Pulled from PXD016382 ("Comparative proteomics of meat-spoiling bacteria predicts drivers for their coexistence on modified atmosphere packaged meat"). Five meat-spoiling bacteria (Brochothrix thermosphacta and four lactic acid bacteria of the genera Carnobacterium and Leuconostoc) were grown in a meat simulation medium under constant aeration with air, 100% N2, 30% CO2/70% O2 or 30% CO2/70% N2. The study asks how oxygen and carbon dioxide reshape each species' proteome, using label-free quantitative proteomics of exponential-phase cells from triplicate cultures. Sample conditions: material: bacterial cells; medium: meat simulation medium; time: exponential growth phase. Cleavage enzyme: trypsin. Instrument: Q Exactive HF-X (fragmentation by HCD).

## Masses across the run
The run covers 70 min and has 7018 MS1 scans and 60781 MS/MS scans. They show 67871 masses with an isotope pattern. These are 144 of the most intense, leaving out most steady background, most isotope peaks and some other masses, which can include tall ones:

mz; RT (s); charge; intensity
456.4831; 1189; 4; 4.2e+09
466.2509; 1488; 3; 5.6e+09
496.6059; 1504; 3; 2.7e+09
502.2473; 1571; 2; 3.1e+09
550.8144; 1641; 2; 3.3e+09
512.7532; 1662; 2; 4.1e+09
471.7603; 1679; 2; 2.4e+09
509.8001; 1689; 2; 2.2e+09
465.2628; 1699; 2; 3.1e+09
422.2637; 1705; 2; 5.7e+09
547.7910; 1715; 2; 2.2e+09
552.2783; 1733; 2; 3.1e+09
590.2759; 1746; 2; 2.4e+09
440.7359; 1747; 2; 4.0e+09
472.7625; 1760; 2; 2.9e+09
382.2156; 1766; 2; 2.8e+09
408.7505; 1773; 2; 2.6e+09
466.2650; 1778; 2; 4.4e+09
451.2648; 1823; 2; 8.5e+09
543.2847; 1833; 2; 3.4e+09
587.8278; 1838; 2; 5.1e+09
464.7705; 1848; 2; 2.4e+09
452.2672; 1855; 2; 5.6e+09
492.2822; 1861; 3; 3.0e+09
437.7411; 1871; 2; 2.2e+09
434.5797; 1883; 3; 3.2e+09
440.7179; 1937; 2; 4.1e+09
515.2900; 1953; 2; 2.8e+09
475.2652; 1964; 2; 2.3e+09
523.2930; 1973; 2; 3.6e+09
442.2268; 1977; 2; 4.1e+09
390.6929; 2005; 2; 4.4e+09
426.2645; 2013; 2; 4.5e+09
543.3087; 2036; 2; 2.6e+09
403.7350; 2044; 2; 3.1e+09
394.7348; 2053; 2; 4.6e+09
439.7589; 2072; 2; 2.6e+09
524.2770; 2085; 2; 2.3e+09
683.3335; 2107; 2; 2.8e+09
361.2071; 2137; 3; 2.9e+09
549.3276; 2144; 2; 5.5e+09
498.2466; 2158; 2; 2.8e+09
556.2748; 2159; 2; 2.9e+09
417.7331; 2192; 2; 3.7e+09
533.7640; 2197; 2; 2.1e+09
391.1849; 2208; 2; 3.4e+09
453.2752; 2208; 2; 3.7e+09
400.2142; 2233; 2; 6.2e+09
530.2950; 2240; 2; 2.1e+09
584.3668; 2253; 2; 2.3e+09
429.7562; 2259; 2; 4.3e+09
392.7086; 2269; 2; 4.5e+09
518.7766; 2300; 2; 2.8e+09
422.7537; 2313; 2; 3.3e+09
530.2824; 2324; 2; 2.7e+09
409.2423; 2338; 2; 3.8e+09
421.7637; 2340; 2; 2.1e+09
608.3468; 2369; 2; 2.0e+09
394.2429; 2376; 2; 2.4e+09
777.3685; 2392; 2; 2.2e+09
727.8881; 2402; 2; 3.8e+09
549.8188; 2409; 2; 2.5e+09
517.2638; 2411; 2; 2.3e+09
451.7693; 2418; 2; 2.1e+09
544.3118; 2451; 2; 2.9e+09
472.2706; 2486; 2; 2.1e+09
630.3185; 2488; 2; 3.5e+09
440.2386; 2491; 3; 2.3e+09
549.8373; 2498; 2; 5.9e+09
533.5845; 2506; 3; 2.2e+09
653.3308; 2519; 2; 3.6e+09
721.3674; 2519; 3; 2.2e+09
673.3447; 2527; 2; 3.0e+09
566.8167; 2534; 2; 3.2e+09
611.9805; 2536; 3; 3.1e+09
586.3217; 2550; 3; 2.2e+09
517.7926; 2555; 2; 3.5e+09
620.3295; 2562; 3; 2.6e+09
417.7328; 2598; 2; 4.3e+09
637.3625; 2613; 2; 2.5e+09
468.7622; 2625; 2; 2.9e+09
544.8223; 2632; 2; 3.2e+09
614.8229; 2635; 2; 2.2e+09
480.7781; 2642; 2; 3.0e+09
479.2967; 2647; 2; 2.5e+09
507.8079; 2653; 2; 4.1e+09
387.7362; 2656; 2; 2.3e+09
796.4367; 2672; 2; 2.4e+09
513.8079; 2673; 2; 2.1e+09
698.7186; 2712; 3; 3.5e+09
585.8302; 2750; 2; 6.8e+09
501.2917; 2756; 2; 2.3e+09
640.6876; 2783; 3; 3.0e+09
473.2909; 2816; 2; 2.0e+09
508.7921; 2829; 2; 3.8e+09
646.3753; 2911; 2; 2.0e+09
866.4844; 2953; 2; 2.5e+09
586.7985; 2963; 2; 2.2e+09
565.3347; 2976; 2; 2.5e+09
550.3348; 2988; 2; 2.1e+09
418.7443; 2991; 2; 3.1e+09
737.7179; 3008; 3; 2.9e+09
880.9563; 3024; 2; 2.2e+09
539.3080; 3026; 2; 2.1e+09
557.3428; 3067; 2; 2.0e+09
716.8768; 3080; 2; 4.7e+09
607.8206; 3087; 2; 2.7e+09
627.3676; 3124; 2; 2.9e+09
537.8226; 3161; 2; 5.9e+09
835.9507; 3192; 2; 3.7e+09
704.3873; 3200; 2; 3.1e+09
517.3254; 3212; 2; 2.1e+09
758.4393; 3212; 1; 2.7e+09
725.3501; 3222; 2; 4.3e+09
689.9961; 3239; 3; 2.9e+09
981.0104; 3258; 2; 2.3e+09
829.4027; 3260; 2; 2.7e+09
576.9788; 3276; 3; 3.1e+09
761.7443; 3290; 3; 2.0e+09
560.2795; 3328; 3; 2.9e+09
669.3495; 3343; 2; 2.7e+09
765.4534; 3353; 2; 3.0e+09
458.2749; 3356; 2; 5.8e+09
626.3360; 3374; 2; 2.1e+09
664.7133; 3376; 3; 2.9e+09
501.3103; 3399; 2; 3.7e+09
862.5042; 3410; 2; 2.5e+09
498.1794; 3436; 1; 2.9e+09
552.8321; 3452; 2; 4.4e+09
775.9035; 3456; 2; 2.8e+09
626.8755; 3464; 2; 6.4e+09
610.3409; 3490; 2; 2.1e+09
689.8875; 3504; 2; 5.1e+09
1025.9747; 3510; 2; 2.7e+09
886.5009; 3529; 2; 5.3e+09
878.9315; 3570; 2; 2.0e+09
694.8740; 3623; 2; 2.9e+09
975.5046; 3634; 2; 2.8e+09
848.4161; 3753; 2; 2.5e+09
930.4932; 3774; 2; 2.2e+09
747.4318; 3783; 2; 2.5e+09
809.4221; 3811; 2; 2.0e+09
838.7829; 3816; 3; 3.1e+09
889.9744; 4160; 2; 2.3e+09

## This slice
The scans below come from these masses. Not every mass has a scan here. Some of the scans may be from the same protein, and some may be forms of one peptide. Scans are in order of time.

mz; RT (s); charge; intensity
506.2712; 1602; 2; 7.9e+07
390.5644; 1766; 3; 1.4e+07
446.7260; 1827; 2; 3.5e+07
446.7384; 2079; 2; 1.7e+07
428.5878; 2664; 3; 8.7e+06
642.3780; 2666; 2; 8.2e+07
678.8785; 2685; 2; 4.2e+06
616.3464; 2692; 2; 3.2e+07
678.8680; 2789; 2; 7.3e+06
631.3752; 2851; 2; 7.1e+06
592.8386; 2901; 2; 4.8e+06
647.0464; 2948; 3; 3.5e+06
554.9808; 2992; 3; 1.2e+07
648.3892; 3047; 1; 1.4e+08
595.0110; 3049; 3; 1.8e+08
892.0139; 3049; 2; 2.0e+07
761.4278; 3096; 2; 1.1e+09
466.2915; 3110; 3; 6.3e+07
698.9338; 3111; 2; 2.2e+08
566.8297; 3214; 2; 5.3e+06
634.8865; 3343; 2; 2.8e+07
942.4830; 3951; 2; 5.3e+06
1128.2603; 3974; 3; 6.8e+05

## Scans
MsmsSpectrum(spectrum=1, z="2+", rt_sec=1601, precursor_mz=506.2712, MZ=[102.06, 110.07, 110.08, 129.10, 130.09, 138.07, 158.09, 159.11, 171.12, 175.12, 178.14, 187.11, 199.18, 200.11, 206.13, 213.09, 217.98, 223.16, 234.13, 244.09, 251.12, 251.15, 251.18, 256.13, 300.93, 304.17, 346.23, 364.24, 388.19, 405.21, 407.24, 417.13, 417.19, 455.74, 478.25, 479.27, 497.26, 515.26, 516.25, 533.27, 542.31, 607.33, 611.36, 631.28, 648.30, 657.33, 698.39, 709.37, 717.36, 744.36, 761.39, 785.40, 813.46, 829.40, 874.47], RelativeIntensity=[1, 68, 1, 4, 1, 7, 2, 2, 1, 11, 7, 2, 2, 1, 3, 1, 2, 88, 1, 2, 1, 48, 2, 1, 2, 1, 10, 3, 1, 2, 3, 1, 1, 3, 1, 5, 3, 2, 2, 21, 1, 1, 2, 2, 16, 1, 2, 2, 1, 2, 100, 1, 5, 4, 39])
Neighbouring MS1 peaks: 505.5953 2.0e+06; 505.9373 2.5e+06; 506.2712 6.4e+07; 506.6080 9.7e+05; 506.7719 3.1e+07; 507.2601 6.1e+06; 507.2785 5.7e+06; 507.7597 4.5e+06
Ranked matches:
1. HILDQTER [99%]
Fragment annotation: immonium E (102.06), immonium H (110.07), y1-NH3 (158.09), y1 (175.12), a2 (223.16), int DQ (244.09), b2 (251.15), y2 (304.17), b3-H2O (346.23), b3 (364.24), y3-NH3 (388.19), y3 (405.21), b4 (479.27), precursor-H2O++ (497.26), y4-H2O (515.26), y4-NH3 (516.25), y4 (533.27), b5 (607.33), y5-NH3 (631.28), y5 (648.30), y6-NH3 (744.36), y6 (761.39), y7 (874.47)

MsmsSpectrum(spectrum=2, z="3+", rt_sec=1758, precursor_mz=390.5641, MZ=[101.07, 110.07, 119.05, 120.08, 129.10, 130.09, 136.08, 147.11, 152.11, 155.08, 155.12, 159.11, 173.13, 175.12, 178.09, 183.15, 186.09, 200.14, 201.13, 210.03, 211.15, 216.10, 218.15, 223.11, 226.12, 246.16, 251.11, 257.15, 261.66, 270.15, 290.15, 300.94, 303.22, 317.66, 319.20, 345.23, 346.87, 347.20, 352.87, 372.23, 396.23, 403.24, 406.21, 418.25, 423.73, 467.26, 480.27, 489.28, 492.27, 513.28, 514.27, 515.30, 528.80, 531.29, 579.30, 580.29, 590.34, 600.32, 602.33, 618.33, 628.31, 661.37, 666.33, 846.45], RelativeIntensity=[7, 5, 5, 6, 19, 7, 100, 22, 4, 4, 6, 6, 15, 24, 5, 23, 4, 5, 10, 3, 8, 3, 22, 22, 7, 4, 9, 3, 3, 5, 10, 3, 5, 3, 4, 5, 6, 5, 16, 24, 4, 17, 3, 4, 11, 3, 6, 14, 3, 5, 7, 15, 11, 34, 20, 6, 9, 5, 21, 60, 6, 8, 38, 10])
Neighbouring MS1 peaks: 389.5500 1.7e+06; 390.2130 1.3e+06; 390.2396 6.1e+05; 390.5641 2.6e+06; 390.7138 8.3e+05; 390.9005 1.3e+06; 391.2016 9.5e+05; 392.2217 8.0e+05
Ranked matches:
1. LPLSANGKVDR [60%]
2. none of these [40%]
Fragment annotation: y1 (175.12), a2 (183.15), b2 (211.15), y2 (290.15), y10+++ (352.87), y8++ (423.73), y9++ (480.27), b10-H2O++ (489.28), y10++ (528.80), y8 (846.45)

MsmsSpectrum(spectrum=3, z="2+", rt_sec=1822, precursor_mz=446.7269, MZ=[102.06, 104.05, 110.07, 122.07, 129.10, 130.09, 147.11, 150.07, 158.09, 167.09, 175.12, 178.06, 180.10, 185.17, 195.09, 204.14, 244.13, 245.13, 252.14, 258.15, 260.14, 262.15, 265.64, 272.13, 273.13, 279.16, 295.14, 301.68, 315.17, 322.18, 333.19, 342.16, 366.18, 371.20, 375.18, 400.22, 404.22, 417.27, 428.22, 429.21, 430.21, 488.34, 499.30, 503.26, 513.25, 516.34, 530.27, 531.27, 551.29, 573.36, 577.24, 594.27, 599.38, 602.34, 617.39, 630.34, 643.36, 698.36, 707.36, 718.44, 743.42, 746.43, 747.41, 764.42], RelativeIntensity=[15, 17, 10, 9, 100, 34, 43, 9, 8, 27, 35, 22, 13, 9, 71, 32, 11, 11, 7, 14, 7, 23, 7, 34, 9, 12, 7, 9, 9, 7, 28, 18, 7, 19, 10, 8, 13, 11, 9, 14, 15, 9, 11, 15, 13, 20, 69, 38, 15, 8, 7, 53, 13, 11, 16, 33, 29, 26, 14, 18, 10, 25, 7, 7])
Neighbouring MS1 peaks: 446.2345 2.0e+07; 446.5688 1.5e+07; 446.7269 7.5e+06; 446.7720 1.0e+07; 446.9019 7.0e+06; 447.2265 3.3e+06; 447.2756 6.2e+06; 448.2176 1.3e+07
Ranked matches:
1. GHFFAEGK [99%]
Fragment annotation: immonium E (102.06), immonium H (110.07), y1-H2O (129.10), y1-NH3 (130.09), y1 (147.11), a2 (167.09), b2 (195.09), y2 (204.14), y3-H2O (315.17), b3 (342.16), y4 (404.22), y5 (551.29), y6 (698.36)
Likely interfering peptide: MKDGVVIM[Oxidation]NASR (3+, m/z 446.23): y1 (175.12), y2 (262.15), y3 (333.19), b3 (375.18), b5 (531.27), y5 (594.27), b6 (630.34), y6 (707.36), b7 (743.42)

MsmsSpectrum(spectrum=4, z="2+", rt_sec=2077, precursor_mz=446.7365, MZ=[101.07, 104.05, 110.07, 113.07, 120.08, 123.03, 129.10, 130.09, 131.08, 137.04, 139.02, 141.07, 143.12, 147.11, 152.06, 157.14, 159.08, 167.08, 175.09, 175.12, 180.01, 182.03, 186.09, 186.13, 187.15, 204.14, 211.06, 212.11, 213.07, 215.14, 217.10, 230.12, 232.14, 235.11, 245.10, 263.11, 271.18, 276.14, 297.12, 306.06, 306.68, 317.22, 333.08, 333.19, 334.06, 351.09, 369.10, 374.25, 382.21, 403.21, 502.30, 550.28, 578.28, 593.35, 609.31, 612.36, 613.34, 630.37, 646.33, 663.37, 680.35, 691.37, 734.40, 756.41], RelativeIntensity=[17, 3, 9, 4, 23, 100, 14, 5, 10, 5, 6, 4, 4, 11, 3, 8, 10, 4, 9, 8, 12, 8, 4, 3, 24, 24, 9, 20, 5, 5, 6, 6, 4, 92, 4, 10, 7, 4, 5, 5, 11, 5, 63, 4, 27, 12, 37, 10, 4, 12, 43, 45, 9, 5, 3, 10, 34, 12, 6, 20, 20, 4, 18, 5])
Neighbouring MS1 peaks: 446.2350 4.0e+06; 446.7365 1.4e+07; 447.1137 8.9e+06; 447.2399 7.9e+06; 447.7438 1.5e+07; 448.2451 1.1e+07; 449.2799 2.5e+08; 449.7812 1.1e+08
Ranked matches:
1. DFQGAGLGK [99%]
Fragment annotation: immonium Q (101.07), immonium F (120.08), y1-H2O (129.10), y1-NH3 (130.09), y1 (147.11), int GAG (186.09), y2-H2O (186.13), y2 (204.14), a2 (235.11), b2-H2O (245.10), b2 (263.11), y3 (317.22), y4 (374.25), y6 (502.30), y7-NH3 (613.34), y7 (630.37)

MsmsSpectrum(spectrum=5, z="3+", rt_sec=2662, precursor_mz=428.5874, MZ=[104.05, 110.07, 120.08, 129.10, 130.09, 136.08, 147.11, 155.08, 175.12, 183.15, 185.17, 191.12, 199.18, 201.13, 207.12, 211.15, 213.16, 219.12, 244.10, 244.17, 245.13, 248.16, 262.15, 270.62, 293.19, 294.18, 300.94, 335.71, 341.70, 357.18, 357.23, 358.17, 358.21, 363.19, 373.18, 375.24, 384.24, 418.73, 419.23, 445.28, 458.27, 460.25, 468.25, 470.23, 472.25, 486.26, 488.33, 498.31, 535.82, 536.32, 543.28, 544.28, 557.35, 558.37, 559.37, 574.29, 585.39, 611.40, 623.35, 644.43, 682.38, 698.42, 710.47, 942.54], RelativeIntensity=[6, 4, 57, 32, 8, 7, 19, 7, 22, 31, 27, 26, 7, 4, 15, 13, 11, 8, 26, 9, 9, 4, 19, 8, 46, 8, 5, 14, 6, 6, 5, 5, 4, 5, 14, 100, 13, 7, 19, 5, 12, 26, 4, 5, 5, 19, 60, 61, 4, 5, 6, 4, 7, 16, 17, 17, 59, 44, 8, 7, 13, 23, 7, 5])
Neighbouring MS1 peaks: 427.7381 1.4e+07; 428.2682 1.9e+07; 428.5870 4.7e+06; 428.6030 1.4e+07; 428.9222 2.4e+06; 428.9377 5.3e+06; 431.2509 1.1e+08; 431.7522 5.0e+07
Ranked matches:
1. RLIDIVNPTDK [99%]
Fragment annotation: y1-H2O (129.10), y1-NH3 (130.09), y1 (147.11), y3 (363.19), y4 (460.25), b4 (498.31), y5 (574.29), b5 (611.40), b6 (710.47)
Likely interfering peptide: IVKEDLPIISR (3+, m/z 428.27): y1 (175.12), b2 (213.16), y2 (262.15), y3 (375.24), y4 (488.33), b6 (698.42), y8 (942.54)

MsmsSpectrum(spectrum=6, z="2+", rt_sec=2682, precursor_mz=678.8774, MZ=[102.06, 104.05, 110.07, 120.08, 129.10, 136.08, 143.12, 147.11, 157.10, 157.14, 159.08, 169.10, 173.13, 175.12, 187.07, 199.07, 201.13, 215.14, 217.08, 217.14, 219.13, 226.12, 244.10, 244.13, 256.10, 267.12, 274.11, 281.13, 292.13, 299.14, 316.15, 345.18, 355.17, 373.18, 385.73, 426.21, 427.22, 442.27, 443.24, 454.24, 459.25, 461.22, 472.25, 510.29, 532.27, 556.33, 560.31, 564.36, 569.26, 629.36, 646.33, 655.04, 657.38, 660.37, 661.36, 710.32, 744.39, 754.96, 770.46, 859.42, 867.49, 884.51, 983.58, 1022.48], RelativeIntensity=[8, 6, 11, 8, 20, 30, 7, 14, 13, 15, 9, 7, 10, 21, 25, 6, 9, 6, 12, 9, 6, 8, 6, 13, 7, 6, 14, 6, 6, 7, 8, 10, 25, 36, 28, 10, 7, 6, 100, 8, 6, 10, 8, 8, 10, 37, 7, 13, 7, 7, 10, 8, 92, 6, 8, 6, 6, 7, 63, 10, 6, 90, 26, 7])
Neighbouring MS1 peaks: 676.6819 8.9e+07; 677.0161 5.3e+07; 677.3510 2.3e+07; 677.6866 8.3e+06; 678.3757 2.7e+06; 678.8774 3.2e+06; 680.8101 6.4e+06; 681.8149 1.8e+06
Ranked matches:
1. VGSEVNLTLPNGR selected as M+1 [99%]
Fragment annotation: immonium E (102.06), a2 (129.10), b2 (157.10), y1 (175.12), int SE-H2O (199.07), int LT (215.14), int SE (217.08), b3-H2O (226.12), b3 (244.13), int GSE-H2O (256.10), int GSE (274.11), int SEV (316.15), a4 (345.18), b4-H2O (355.17), b4 (373.18), y4-NH3 (426.21), int NLTL (442.27), y4 (443.24), b5-H2O (454.24), b5 (472.25), y5 (556.33), b6-NH3 (569.26), y6 (657.38), y7 (770.46), y8-NH3 (867.49), y8 (884.51), y9 (983.58)

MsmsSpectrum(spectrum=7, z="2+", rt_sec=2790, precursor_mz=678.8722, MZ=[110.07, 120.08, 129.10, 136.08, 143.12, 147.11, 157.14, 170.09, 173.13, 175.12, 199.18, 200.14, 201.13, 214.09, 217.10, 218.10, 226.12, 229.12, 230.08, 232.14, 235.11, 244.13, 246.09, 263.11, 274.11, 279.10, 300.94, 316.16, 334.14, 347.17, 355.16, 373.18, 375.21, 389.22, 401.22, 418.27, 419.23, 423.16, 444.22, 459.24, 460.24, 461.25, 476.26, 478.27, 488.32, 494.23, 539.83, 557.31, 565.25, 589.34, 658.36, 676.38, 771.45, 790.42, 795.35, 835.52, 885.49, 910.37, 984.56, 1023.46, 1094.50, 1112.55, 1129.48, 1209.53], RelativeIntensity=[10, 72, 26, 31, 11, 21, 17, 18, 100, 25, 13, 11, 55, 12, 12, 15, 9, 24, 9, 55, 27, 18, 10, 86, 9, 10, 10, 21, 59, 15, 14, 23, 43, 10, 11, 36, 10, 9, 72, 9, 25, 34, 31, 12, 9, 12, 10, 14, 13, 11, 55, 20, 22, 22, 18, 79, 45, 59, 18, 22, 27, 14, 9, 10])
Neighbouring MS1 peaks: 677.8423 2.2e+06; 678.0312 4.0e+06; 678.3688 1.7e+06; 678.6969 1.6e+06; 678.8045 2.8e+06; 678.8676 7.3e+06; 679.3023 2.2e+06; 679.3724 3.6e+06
Ranked matches:
1. VGSEVNLTLPN[Deamidated]GR [99%]
Fragment annotation: a2 (129.10), y1 (175.12), b3-H2O (226.12), y2 (232.14), b3 (244.13), int GSE (274.11), int SEV (316.16), y3 (347.17), b4-H2O (355.16), b4 (373.18), y4 (444.22), y5 (557.31), y6 (658.36), y7 (771.45), y8 (885.49), y9 (984.56)

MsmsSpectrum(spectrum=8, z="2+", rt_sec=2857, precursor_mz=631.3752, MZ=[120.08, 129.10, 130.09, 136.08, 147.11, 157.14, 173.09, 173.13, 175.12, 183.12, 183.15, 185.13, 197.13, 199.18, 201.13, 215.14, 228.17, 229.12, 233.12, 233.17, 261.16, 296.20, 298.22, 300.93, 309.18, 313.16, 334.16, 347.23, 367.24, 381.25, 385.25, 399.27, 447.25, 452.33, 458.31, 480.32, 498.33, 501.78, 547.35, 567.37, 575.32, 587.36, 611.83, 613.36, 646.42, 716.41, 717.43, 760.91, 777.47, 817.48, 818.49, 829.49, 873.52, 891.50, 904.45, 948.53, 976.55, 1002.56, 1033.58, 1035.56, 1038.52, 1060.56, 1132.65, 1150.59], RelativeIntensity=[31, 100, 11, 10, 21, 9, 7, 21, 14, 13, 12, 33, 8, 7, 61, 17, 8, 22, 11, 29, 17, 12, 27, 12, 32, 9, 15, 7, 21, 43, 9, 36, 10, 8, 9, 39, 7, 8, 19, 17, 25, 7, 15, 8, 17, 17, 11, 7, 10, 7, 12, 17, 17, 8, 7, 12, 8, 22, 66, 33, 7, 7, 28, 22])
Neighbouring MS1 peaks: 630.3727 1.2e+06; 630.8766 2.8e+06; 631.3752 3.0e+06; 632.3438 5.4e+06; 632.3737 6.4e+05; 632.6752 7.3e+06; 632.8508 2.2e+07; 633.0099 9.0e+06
Ranked matches:
1. KVGFIEEGILR selected as M+1 [99%]
Fragment annotation: immonium F (120.08), y1 (175.12), b2 (228.17), y4 (458.31), y5 (587.36), y6 (716.41), y7 (829.49), y8 (976.55), y9 (1033.58), y10 (1132.65)

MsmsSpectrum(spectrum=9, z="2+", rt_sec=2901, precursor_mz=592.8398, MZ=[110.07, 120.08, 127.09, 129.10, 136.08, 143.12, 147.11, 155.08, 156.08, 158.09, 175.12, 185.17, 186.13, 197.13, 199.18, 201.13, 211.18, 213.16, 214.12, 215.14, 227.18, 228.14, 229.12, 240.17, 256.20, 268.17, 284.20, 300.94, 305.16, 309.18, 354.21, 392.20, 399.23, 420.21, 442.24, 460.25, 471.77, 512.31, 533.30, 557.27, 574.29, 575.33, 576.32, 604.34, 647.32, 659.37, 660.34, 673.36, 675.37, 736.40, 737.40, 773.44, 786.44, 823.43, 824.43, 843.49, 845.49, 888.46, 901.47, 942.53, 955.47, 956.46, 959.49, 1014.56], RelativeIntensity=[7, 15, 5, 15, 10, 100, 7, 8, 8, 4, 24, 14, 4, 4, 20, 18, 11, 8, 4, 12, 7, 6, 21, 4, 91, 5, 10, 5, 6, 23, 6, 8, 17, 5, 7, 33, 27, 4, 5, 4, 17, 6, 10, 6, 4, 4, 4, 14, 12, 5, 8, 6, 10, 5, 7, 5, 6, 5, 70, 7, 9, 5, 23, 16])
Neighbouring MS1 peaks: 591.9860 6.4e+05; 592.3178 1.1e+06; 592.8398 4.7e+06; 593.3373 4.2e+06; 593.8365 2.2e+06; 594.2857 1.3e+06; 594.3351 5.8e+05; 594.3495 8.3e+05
Relative to scan 5, this peptide measures about 99.08 Da lighter. Recurring here: scan 5's y1, y4 and y5. Shifted by that mass: scan 5's b4 to 399.23 (b3 here), b5 to 512.31 (b4 here).
Ranked matches:
1. [Carbamidomethyl]-LIDIVNPTDK [85%]
2. none of these [15%]
Fragment annotation: y1-H2O (129.10), a1 (143.12), y1 (147.11), int IV-CO (185.17), int VN-CO (186.13), int ID-CO (201.13), int IV (213.16), int VN (214.12), int ID (229.12), a2 (256.20), b2 (284.20), b3 (399.23), y4-H2O (442.24), y4 (460.25), b4 (512.31), y5-NH3 (557.27), y5 (574.29), y6 (673.36), y7 (786.44), y8 (901.47), y9 (1014.56)

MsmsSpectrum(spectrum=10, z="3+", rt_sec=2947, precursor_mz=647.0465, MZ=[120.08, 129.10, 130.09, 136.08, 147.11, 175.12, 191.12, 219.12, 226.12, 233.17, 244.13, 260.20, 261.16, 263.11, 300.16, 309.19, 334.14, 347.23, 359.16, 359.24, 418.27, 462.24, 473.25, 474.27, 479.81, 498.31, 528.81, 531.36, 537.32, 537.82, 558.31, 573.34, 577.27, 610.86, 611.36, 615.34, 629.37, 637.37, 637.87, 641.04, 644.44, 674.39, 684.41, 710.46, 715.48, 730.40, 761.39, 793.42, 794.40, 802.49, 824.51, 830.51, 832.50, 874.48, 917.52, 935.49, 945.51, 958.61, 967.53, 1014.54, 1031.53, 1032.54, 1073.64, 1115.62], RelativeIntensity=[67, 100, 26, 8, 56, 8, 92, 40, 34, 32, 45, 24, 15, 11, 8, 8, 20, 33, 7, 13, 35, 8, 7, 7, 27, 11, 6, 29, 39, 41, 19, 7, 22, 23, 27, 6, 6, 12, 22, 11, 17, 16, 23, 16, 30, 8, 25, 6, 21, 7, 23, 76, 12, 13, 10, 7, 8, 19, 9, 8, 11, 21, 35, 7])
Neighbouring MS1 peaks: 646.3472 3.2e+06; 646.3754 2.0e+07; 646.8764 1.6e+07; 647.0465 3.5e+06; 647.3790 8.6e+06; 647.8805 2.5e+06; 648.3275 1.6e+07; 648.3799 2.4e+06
Against scan 5, this peptide measures about 655.38 Da heavier. The peaks in common include that scan's b4 and b6. Shifted by that mass: scan 5's y1 to 802.49 (y7 here), y4 to 1115.62 (y10 here).
Ranked matches:
1. RLIDIVNPTDKTVDALR [90%]
Fragment annotation: y1 (175.12), y3 (359.24), y4 (474.27), b4 (498.31), y10++ (558.31), y5 (573.34), precursor-H2O+++ (641.04), y6 (674.39), b6 (710.46), y7 (802.49), b7 (824.51), y8 (917.52), y10 (1115.62)
Likely interfering peptide: AFDKDAIIASLK (2+, m/z 646.37): y1 (147.11), b2 (219.12), y2 (260.20), b3 (334.14), y3 (347.23), y4 (418.27), b4 (462.24), y5 (531.36), b5 (577.27), y6 (644.44), y7 (715.48), b7 (761.39), y8 (830.51), b8 (874.48), b9 (945.51), y9 (958.61), y10 (1073.64)

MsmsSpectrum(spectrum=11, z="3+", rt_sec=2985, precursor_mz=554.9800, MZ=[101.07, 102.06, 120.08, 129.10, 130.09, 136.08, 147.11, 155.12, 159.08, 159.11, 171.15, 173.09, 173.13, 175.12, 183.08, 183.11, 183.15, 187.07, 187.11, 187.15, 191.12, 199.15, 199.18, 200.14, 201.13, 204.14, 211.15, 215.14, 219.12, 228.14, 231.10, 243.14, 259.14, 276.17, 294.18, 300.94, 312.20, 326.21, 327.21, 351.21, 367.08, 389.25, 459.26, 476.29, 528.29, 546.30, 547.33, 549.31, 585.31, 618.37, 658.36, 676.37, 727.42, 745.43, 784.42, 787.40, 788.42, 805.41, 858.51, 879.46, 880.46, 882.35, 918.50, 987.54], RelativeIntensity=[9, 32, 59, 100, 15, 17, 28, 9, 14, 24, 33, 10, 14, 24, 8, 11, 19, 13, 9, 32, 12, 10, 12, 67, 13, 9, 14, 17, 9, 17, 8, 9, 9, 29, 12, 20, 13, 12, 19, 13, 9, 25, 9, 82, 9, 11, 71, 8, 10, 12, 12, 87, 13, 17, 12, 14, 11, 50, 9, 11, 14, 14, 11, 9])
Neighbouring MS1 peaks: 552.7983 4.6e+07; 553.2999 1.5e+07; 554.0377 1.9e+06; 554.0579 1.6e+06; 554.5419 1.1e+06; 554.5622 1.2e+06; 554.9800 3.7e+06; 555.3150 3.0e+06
Ranked matches:
1. AKPITFSLEEASLTR [99%]
Fragment annotation: immonium E (102.06), immonium F (120.08), int AS (159.08), int SL-CO (173.13), y1 (175.12), b2-NH3 (183.11), int PI-CO (183.15), int IT-CO (187.15), b2 (200.14), int SL (201.13), int PI (211.15), int IT (215.14), int LE (243.14), y2-NH3 (259.14), y2 (276.17), int PIT-H2O (294.18), int PIT (312.20), y3 (389.25), y4-NH3 (459.26), y4 (476.29), int PITFS (546.30), y5 (547.33), y6-H2O (658.36), y6 (676.37), b7-H2O (727.42), b7 (745.43), y7-H2O (787.40), y7 (805.41), y8 (918.50)

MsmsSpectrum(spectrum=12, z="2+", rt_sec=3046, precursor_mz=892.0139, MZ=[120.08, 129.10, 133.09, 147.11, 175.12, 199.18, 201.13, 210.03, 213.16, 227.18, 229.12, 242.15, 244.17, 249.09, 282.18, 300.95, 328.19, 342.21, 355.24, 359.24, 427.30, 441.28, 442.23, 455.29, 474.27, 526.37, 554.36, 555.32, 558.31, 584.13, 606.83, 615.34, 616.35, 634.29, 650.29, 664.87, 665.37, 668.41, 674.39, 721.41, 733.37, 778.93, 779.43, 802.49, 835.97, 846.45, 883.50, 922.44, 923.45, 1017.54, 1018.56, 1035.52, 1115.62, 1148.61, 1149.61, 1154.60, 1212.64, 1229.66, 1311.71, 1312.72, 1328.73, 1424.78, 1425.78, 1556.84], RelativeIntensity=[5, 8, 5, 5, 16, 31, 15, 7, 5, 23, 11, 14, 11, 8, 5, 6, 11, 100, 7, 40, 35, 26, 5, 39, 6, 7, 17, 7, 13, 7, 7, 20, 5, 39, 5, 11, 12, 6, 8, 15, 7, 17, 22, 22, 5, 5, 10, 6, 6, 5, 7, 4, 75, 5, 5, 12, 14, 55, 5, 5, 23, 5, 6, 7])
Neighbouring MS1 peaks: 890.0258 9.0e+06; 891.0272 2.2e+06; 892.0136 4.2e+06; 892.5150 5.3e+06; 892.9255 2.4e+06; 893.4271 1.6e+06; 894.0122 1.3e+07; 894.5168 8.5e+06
Against scan 10, this peptide measures about 156.10 Da lighter. Recurring here: that scan's y1, y3, y4, y6, y7, y10 and y10++. Moved by the same mass: that scan's b4 to 342.21 (b3 here), b6 to 554.36 (b5 here), b7 to 668.41 (b6 here).
Ranked matches:
1. LIDIVNPTDKTVDALR [99%]
Fragment annotation: y1 (175.12), a2 (199.18), int TV (201.13), int IV (213.16), b2 (227.18), int ID (229.12), int DIV (328.19), b3 (342.21), y3 (359.24), a4 (427.30), int IDIV (441.28), int DIVN (442.23), b4 (455.29), y4 (474.27), a5 (526.37), b5 (554.36), b10++ (555.32), y10++ (558.31), y11-NH3++ (606.83), y11++ (615.34), y12++ (664.87), y12++ 13C (665.37), b6 (668.41), y6 (674.39), y13++ (721.41), y14++ (778.93), y14++ 13C (779.43), y7 (802.49), precursor-NH3++ (883.50), y9 (1018.56), y10 (1115.62), y11-NH3 (1212.64), y11 (1229.66), y12-NH3 (1311.71), y12-NH3 13C (1312.72), y12 (1328.73), b13 (1424.78), b13 13C (1425.78), y14 (1556.84)

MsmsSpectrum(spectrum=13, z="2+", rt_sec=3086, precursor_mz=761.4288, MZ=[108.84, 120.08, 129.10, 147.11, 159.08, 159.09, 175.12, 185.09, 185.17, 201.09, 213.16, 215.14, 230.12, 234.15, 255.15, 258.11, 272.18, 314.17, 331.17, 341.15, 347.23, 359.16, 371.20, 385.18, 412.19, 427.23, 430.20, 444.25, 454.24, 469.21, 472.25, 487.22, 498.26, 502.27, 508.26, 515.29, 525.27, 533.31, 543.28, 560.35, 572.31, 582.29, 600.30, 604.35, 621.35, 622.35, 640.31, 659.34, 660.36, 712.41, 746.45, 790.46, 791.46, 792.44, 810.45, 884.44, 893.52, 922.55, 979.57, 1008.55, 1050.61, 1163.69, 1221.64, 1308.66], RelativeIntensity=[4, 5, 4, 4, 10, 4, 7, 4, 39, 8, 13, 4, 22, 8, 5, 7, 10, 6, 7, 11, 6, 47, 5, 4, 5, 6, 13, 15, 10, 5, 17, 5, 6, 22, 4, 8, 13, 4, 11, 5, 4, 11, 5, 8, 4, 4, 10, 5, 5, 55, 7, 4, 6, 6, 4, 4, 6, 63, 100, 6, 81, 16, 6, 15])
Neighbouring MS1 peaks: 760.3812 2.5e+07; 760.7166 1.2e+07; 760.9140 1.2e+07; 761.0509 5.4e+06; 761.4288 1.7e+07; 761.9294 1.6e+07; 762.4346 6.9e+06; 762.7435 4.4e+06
Ranked matches:
1. TGAEIAGPIPLPTER [99%]
Fragment annotation: b2 (159.08), y1 (175.12), int AE (201.09), b3 (230.12), int GAE (258.11), int AEI (314.17), a4 (331.17), b4-H2O (341.15), b4 (359.16), int GAEI (371.20), a5 (444.25), b5-H2O (454.24), b5 (472.25), y4 (502.27), a6 (515.29), b6-H2O (525.27), b6 (543.28), a7 (572.31), b7-H2O (582.29), b7 (600.30), y6 (712.41), b9 (810.45), y8 (922.55), y9 (979.57), y10 (1050.61), y11 (1163.69)
Likely interfering peptide: VIGDQDFSVNVISK (2+, m/z 760.91): y1 (147.11), b2 (213.16), y2 (234.15), y3 (347.23), y5 (560.35), y7 (746.45), y8 (893.52), y9 (1008.55), y12 (1308.66)

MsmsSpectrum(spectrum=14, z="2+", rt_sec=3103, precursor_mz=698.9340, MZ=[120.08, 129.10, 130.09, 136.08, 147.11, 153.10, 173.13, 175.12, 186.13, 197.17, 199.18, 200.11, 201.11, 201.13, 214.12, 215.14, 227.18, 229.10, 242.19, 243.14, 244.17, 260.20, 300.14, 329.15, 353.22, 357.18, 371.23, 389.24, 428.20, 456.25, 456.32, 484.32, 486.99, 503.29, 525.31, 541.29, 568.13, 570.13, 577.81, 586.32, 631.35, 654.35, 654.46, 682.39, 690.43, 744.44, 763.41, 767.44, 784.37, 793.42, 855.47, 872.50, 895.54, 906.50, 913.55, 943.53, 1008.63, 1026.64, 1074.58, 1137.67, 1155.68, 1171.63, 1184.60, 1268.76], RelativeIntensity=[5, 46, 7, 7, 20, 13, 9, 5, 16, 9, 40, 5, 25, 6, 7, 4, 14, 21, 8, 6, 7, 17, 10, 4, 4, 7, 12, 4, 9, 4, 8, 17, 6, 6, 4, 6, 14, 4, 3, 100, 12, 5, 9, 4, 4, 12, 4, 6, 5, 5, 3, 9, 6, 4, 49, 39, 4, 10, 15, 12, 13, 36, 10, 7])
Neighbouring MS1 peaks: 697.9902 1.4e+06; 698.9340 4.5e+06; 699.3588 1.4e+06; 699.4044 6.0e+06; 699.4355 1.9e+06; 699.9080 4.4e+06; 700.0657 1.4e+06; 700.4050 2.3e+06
Ranked matches:
1. KLELPSGVAIEIK [99%]
Fragment annotation: y1-H2O (129.10), y1-NH3 (130.09), y1 (147.11), b2 (242.19), y2 (260.20), b3-H2O (353.22), b3 (371.23), y3 (389.24), a4 (456.32), b4 (484.32), int PSGVAI (525.31), b9 (895.54), y9 (913.55), b10 (1008.63), y10 (1026.64), b11 (1137.67), y11 (1155.68), y12 (1268.76)
Likely interfering peptide: IIPMAQIQDQLK (2+, m/z 699.40): b2 (227.18), y5 (631.35), y6 (744.44), y7 (872.50), y8 (943.53), y9 (1074.58), y10 (1171.63)

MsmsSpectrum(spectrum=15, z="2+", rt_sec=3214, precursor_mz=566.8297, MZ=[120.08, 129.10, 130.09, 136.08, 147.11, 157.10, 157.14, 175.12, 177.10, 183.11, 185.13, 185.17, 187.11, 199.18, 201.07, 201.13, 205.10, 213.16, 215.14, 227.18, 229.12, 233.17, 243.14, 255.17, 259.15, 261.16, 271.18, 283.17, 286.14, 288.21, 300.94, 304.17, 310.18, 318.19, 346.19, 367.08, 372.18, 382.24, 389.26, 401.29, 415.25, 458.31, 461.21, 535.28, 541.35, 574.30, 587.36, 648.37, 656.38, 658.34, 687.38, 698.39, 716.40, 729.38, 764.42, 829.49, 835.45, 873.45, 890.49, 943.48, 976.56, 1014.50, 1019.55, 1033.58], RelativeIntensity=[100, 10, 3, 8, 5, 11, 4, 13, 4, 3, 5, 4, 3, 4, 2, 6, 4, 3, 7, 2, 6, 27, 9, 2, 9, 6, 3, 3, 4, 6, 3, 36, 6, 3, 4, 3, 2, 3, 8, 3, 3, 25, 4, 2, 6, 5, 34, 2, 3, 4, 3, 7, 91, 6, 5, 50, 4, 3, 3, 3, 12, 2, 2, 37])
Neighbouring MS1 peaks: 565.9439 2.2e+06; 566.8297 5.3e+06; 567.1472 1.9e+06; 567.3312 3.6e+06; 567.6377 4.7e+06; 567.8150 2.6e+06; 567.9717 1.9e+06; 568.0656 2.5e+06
Ranked matches:
1. VGFIEEGILR [99%]
Fragment annotation: immonium F (120.08), a2 (129.10), b2 (157.10), y1 (175.12), int GF-CO (177.10), int IL-CO (199.18), int GF (205.10), int IE-CO (215.14), int IL (227.18), int FI-CO (233.17), int IE (243.14), int FI (261.16), y2-NH3 (271.18), y2 (288.21), b3 (304.17), int GFI (318.19), int IEE (372.18), y3 (401.29), y7++ (415.25), y4 (458.31), y5 (587.36), y6-H2O (698.39), y6 (716.40), y7 (829.49), y8 (976.56), y9 (1033.58)
Likely interfering peptide: RMLQEAVDALIDNGR (3+, m/z 567.64): y3 (346.19), y4 (461.21), y5 (574.30), b5 (658.34), b6 (729.38), y8 (873.45), b8 (943.48)

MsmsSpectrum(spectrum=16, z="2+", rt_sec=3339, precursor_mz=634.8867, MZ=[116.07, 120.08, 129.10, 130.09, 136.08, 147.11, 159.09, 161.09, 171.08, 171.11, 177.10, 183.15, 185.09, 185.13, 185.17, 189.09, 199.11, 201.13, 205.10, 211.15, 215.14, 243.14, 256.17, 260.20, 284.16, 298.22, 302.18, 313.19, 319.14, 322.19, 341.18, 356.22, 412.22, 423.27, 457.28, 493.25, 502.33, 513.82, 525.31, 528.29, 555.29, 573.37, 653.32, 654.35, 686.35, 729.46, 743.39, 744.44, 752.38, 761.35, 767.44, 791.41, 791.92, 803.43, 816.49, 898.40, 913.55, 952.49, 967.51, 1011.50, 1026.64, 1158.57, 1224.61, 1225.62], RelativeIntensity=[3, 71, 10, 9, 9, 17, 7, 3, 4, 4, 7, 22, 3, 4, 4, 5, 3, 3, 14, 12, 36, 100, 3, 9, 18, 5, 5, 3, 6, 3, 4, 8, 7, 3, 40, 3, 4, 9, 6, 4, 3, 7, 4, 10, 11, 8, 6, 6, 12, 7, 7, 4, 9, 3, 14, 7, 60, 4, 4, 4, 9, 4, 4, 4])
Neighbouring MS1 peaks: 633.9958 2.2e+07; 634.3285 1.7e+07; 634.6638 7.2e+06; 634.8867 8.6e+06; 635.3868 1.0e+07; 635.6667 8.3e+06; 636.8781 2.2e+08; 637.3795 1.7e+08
Compared with scan 14, the neutral mass is about 128.09 Da lighter. Recurring here: that scan's y1, y2, y9 and y10. Shifted by that mass: that scan's b3 to 243.14 (b2 here), b4 to 356.22 (b3 here), b9 to 767.44 (b8 here).
Ranked matches:
1. LELPSGVAIEIK [99%]
Fragment annotation: y1-H2O (129.10), y1-NH3 (130.09), y1 (147.11), int VA (171.11), int LP-CO (183.15), int PS (185.09), int AI (185.13), int LP (211.15), a2 (215.14), b2 (243.14), y2 (260.20), int PSGV (341.18), b3 (356.22), int PSGVA (412.22), y9++ (457.28), y4 (502.33), y10++ (513.82), int PSGVAI (525.31), y5 (573.37), y7 (729.46), b8 (767.44), y8 (816.49), y9 (913.55), y10 (1026.64)

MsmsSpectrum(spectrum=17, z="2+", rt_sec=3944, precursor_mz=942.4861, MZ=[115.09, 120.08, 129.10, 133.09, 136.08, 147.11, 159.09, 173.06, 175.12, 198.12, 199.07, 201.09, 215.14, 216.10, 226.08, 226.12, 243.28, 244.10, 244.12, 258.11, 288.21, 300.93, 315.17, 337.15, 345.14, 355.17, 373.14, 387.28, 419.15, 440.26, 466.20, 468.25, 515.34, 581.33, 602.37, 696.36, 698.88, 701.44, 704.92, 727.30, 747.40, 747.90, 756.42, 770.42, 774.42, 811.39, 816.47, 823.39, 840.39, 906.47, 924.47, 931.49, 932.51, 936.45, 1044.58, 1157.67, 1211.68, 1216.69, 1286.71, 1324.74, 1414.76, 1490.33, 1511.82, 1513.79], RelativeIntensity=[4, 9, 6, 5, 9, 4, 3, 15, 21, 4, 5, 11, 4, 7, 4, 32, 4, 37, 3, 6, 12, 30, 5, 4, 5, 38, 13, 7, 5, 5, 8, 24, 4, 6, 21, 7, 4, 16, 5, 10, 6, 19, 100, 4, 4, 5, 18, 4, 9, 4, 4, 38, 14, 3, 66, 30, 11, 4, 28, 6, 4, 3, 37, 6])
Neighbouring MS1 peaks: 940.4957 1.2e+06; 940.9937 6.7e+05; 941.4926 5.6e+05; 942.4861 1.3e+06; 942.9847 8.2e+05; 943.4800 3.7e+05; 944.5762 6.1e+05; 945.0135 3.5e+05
Ranked matches:
1. DGAEPQEILDDVSQVLR [99%]
Fragment annotation: b2 (173.06), y1 (175.12), int PQ-CO (198.12), int AE (201.09), a3 (216.10), b3-H2O (226.08), int PQ (226.12), b3 (244.10), int QE (258.11), y2 (288.21), int VSQ (315.17), int EPQ-H2O (337.15), a4 (345.14), int EPQ (355.17), b4 (373.14), y3 (387.28), int PQEI (468.25), y4 (515.34), int PQEIL (581.33), y5 (602.37), y12-H2O++ (698.88), y6 (701.44), b7 (727.30), y13-H2O++ (747.40), y13-NH3++ (747.90), y13++ (756.42), y7 (816.47), b8 (840.39), y8 (931.49), b9-NH3 (936.45), y9 (1044.58), y10 (1157.67), y11 (1286.71), y12 (1414.76), y13 (1511.82)

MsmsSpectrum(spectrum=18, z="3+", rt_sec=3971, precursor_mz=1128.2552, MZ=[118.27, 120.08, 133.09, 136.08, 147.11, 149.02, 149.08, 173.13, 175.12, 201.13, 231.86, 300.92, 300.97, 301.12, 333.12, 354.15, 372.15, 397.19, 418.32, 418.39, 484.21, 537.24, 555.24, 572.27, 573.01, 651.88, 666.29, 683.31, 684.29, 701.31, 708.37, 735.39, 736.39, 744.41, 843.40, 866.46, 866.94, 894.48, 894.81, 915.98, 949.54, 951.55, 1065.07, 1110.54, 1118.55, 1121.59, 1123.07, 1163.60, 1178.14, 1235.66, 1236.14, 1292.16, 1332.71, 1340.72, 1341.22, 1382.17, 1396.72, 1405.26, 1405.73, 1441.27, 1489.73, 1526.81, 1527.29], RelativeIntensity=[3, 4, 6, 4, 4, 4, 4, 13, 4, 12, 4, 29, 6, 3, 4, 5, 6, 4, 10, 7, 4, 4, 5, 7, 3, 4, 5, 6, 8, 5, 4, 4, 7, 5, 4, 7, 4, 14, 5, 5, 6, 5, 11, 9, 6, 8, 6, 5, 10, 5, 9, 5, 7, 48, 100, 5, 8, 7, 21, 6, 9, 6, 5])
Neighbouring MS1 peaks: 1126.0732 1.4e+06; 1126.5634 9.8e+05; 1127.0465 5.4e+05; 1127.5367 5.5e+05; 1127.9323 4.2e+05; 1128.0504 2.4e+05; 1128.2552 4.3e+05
Ranked matches: no peptide assigned

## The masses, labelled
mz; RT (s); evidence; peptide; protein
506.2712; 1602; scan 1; HILDQTER; GNAT family N-acetyltransferase (A0ABS7V245)
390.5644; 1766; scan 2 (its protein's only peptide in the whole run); LPLSANGKVDR (uncertain); dltA, if the peptide is right (rests on one peptide)
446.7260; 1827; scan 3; GHFFAEGK; GNAT family N-acetyltransferase (A0ABS7V245)
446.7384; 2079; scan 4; DFQGAGLGK; GNAT family N-acetyltransferase (A0AB35G0J9)
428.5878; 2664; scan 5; RLIDIVNPTDK; rpsJ
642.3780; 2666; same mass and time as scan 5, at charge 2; RLIDIVNPTDK; rpsJ
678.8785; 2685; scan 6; VGSEVNLTLPNGR selected as M+1; GNAT family N-acetyltransferase (A0AB35G0J9)
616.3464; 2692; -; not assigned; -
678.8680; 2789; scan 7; VGSEVNLTLPN[Deamidated]GR; GNAT family N-acetyltransferase (A0AB35G0J9)
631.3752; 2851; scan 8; KVGFIEEGILR selected as M+1; GNAT family N-acetyltransferase (A0ABS7V245)
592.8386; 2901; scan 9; [Carbamidomethyl]-LIDIVNPTDK; rpsJ
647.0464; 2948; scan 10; RLIDIVNPTDKTVDALR; rpsJ
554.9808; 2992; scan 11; AKPITFSLEEASLTR; GNAT family N-acetyltransferase (A0AB35G0J9)
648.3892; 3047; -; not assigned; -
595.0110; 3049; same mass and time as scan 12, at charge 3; LIDIVNPTDKTVDALR; rpsJ
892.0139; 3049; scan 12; LIDIVNPTDKTVDALR; rpsJ
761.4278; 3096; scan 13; TGAEIAGPIPLPTER; rpsJ
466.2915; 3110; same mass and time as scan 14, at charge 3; KLELPSGVAIEIK; rpsJ
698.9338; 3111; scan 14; KLELPSGVAIEIK; rpsJ
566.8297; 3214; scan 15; VGFIEEGILR; GNAT family N-acetyltransferase (A0ABS7V245)
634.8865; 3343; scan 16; LELPSGVAIEIK; rpsJ
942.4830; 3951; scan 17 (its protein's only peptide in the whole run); DGAEPQEILDDVSQVLR; Cation transporter (A0AB35FY84) (rests on one peptide)
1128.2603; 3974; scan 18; not assigned; -

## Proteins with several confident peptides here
- Scans 1, 3, 8 and 15: 4 peptides of GNAT family N-acetyltransferase (KIJ07_03240, A0ABS7V245). These scans cover residues 45-52 and 131-149 of its 165 residues.
- Scans 4, 6, 7 and 11: 3 peptides of GNAT family N-acetyltransferase (KII88_06855, A0AB35G0J9). These scans cover residues 6-20, 91-99 and 140-152 of its 170 residues.
- Scans 5, 9, 10, 12, 13, 14 and 16: 7 peptides of Small ribosomal subunit protein uS10 (rpsJ, A0AB35G0E5). These scans cover residues 32-46 and 72-101 of its 102 residues.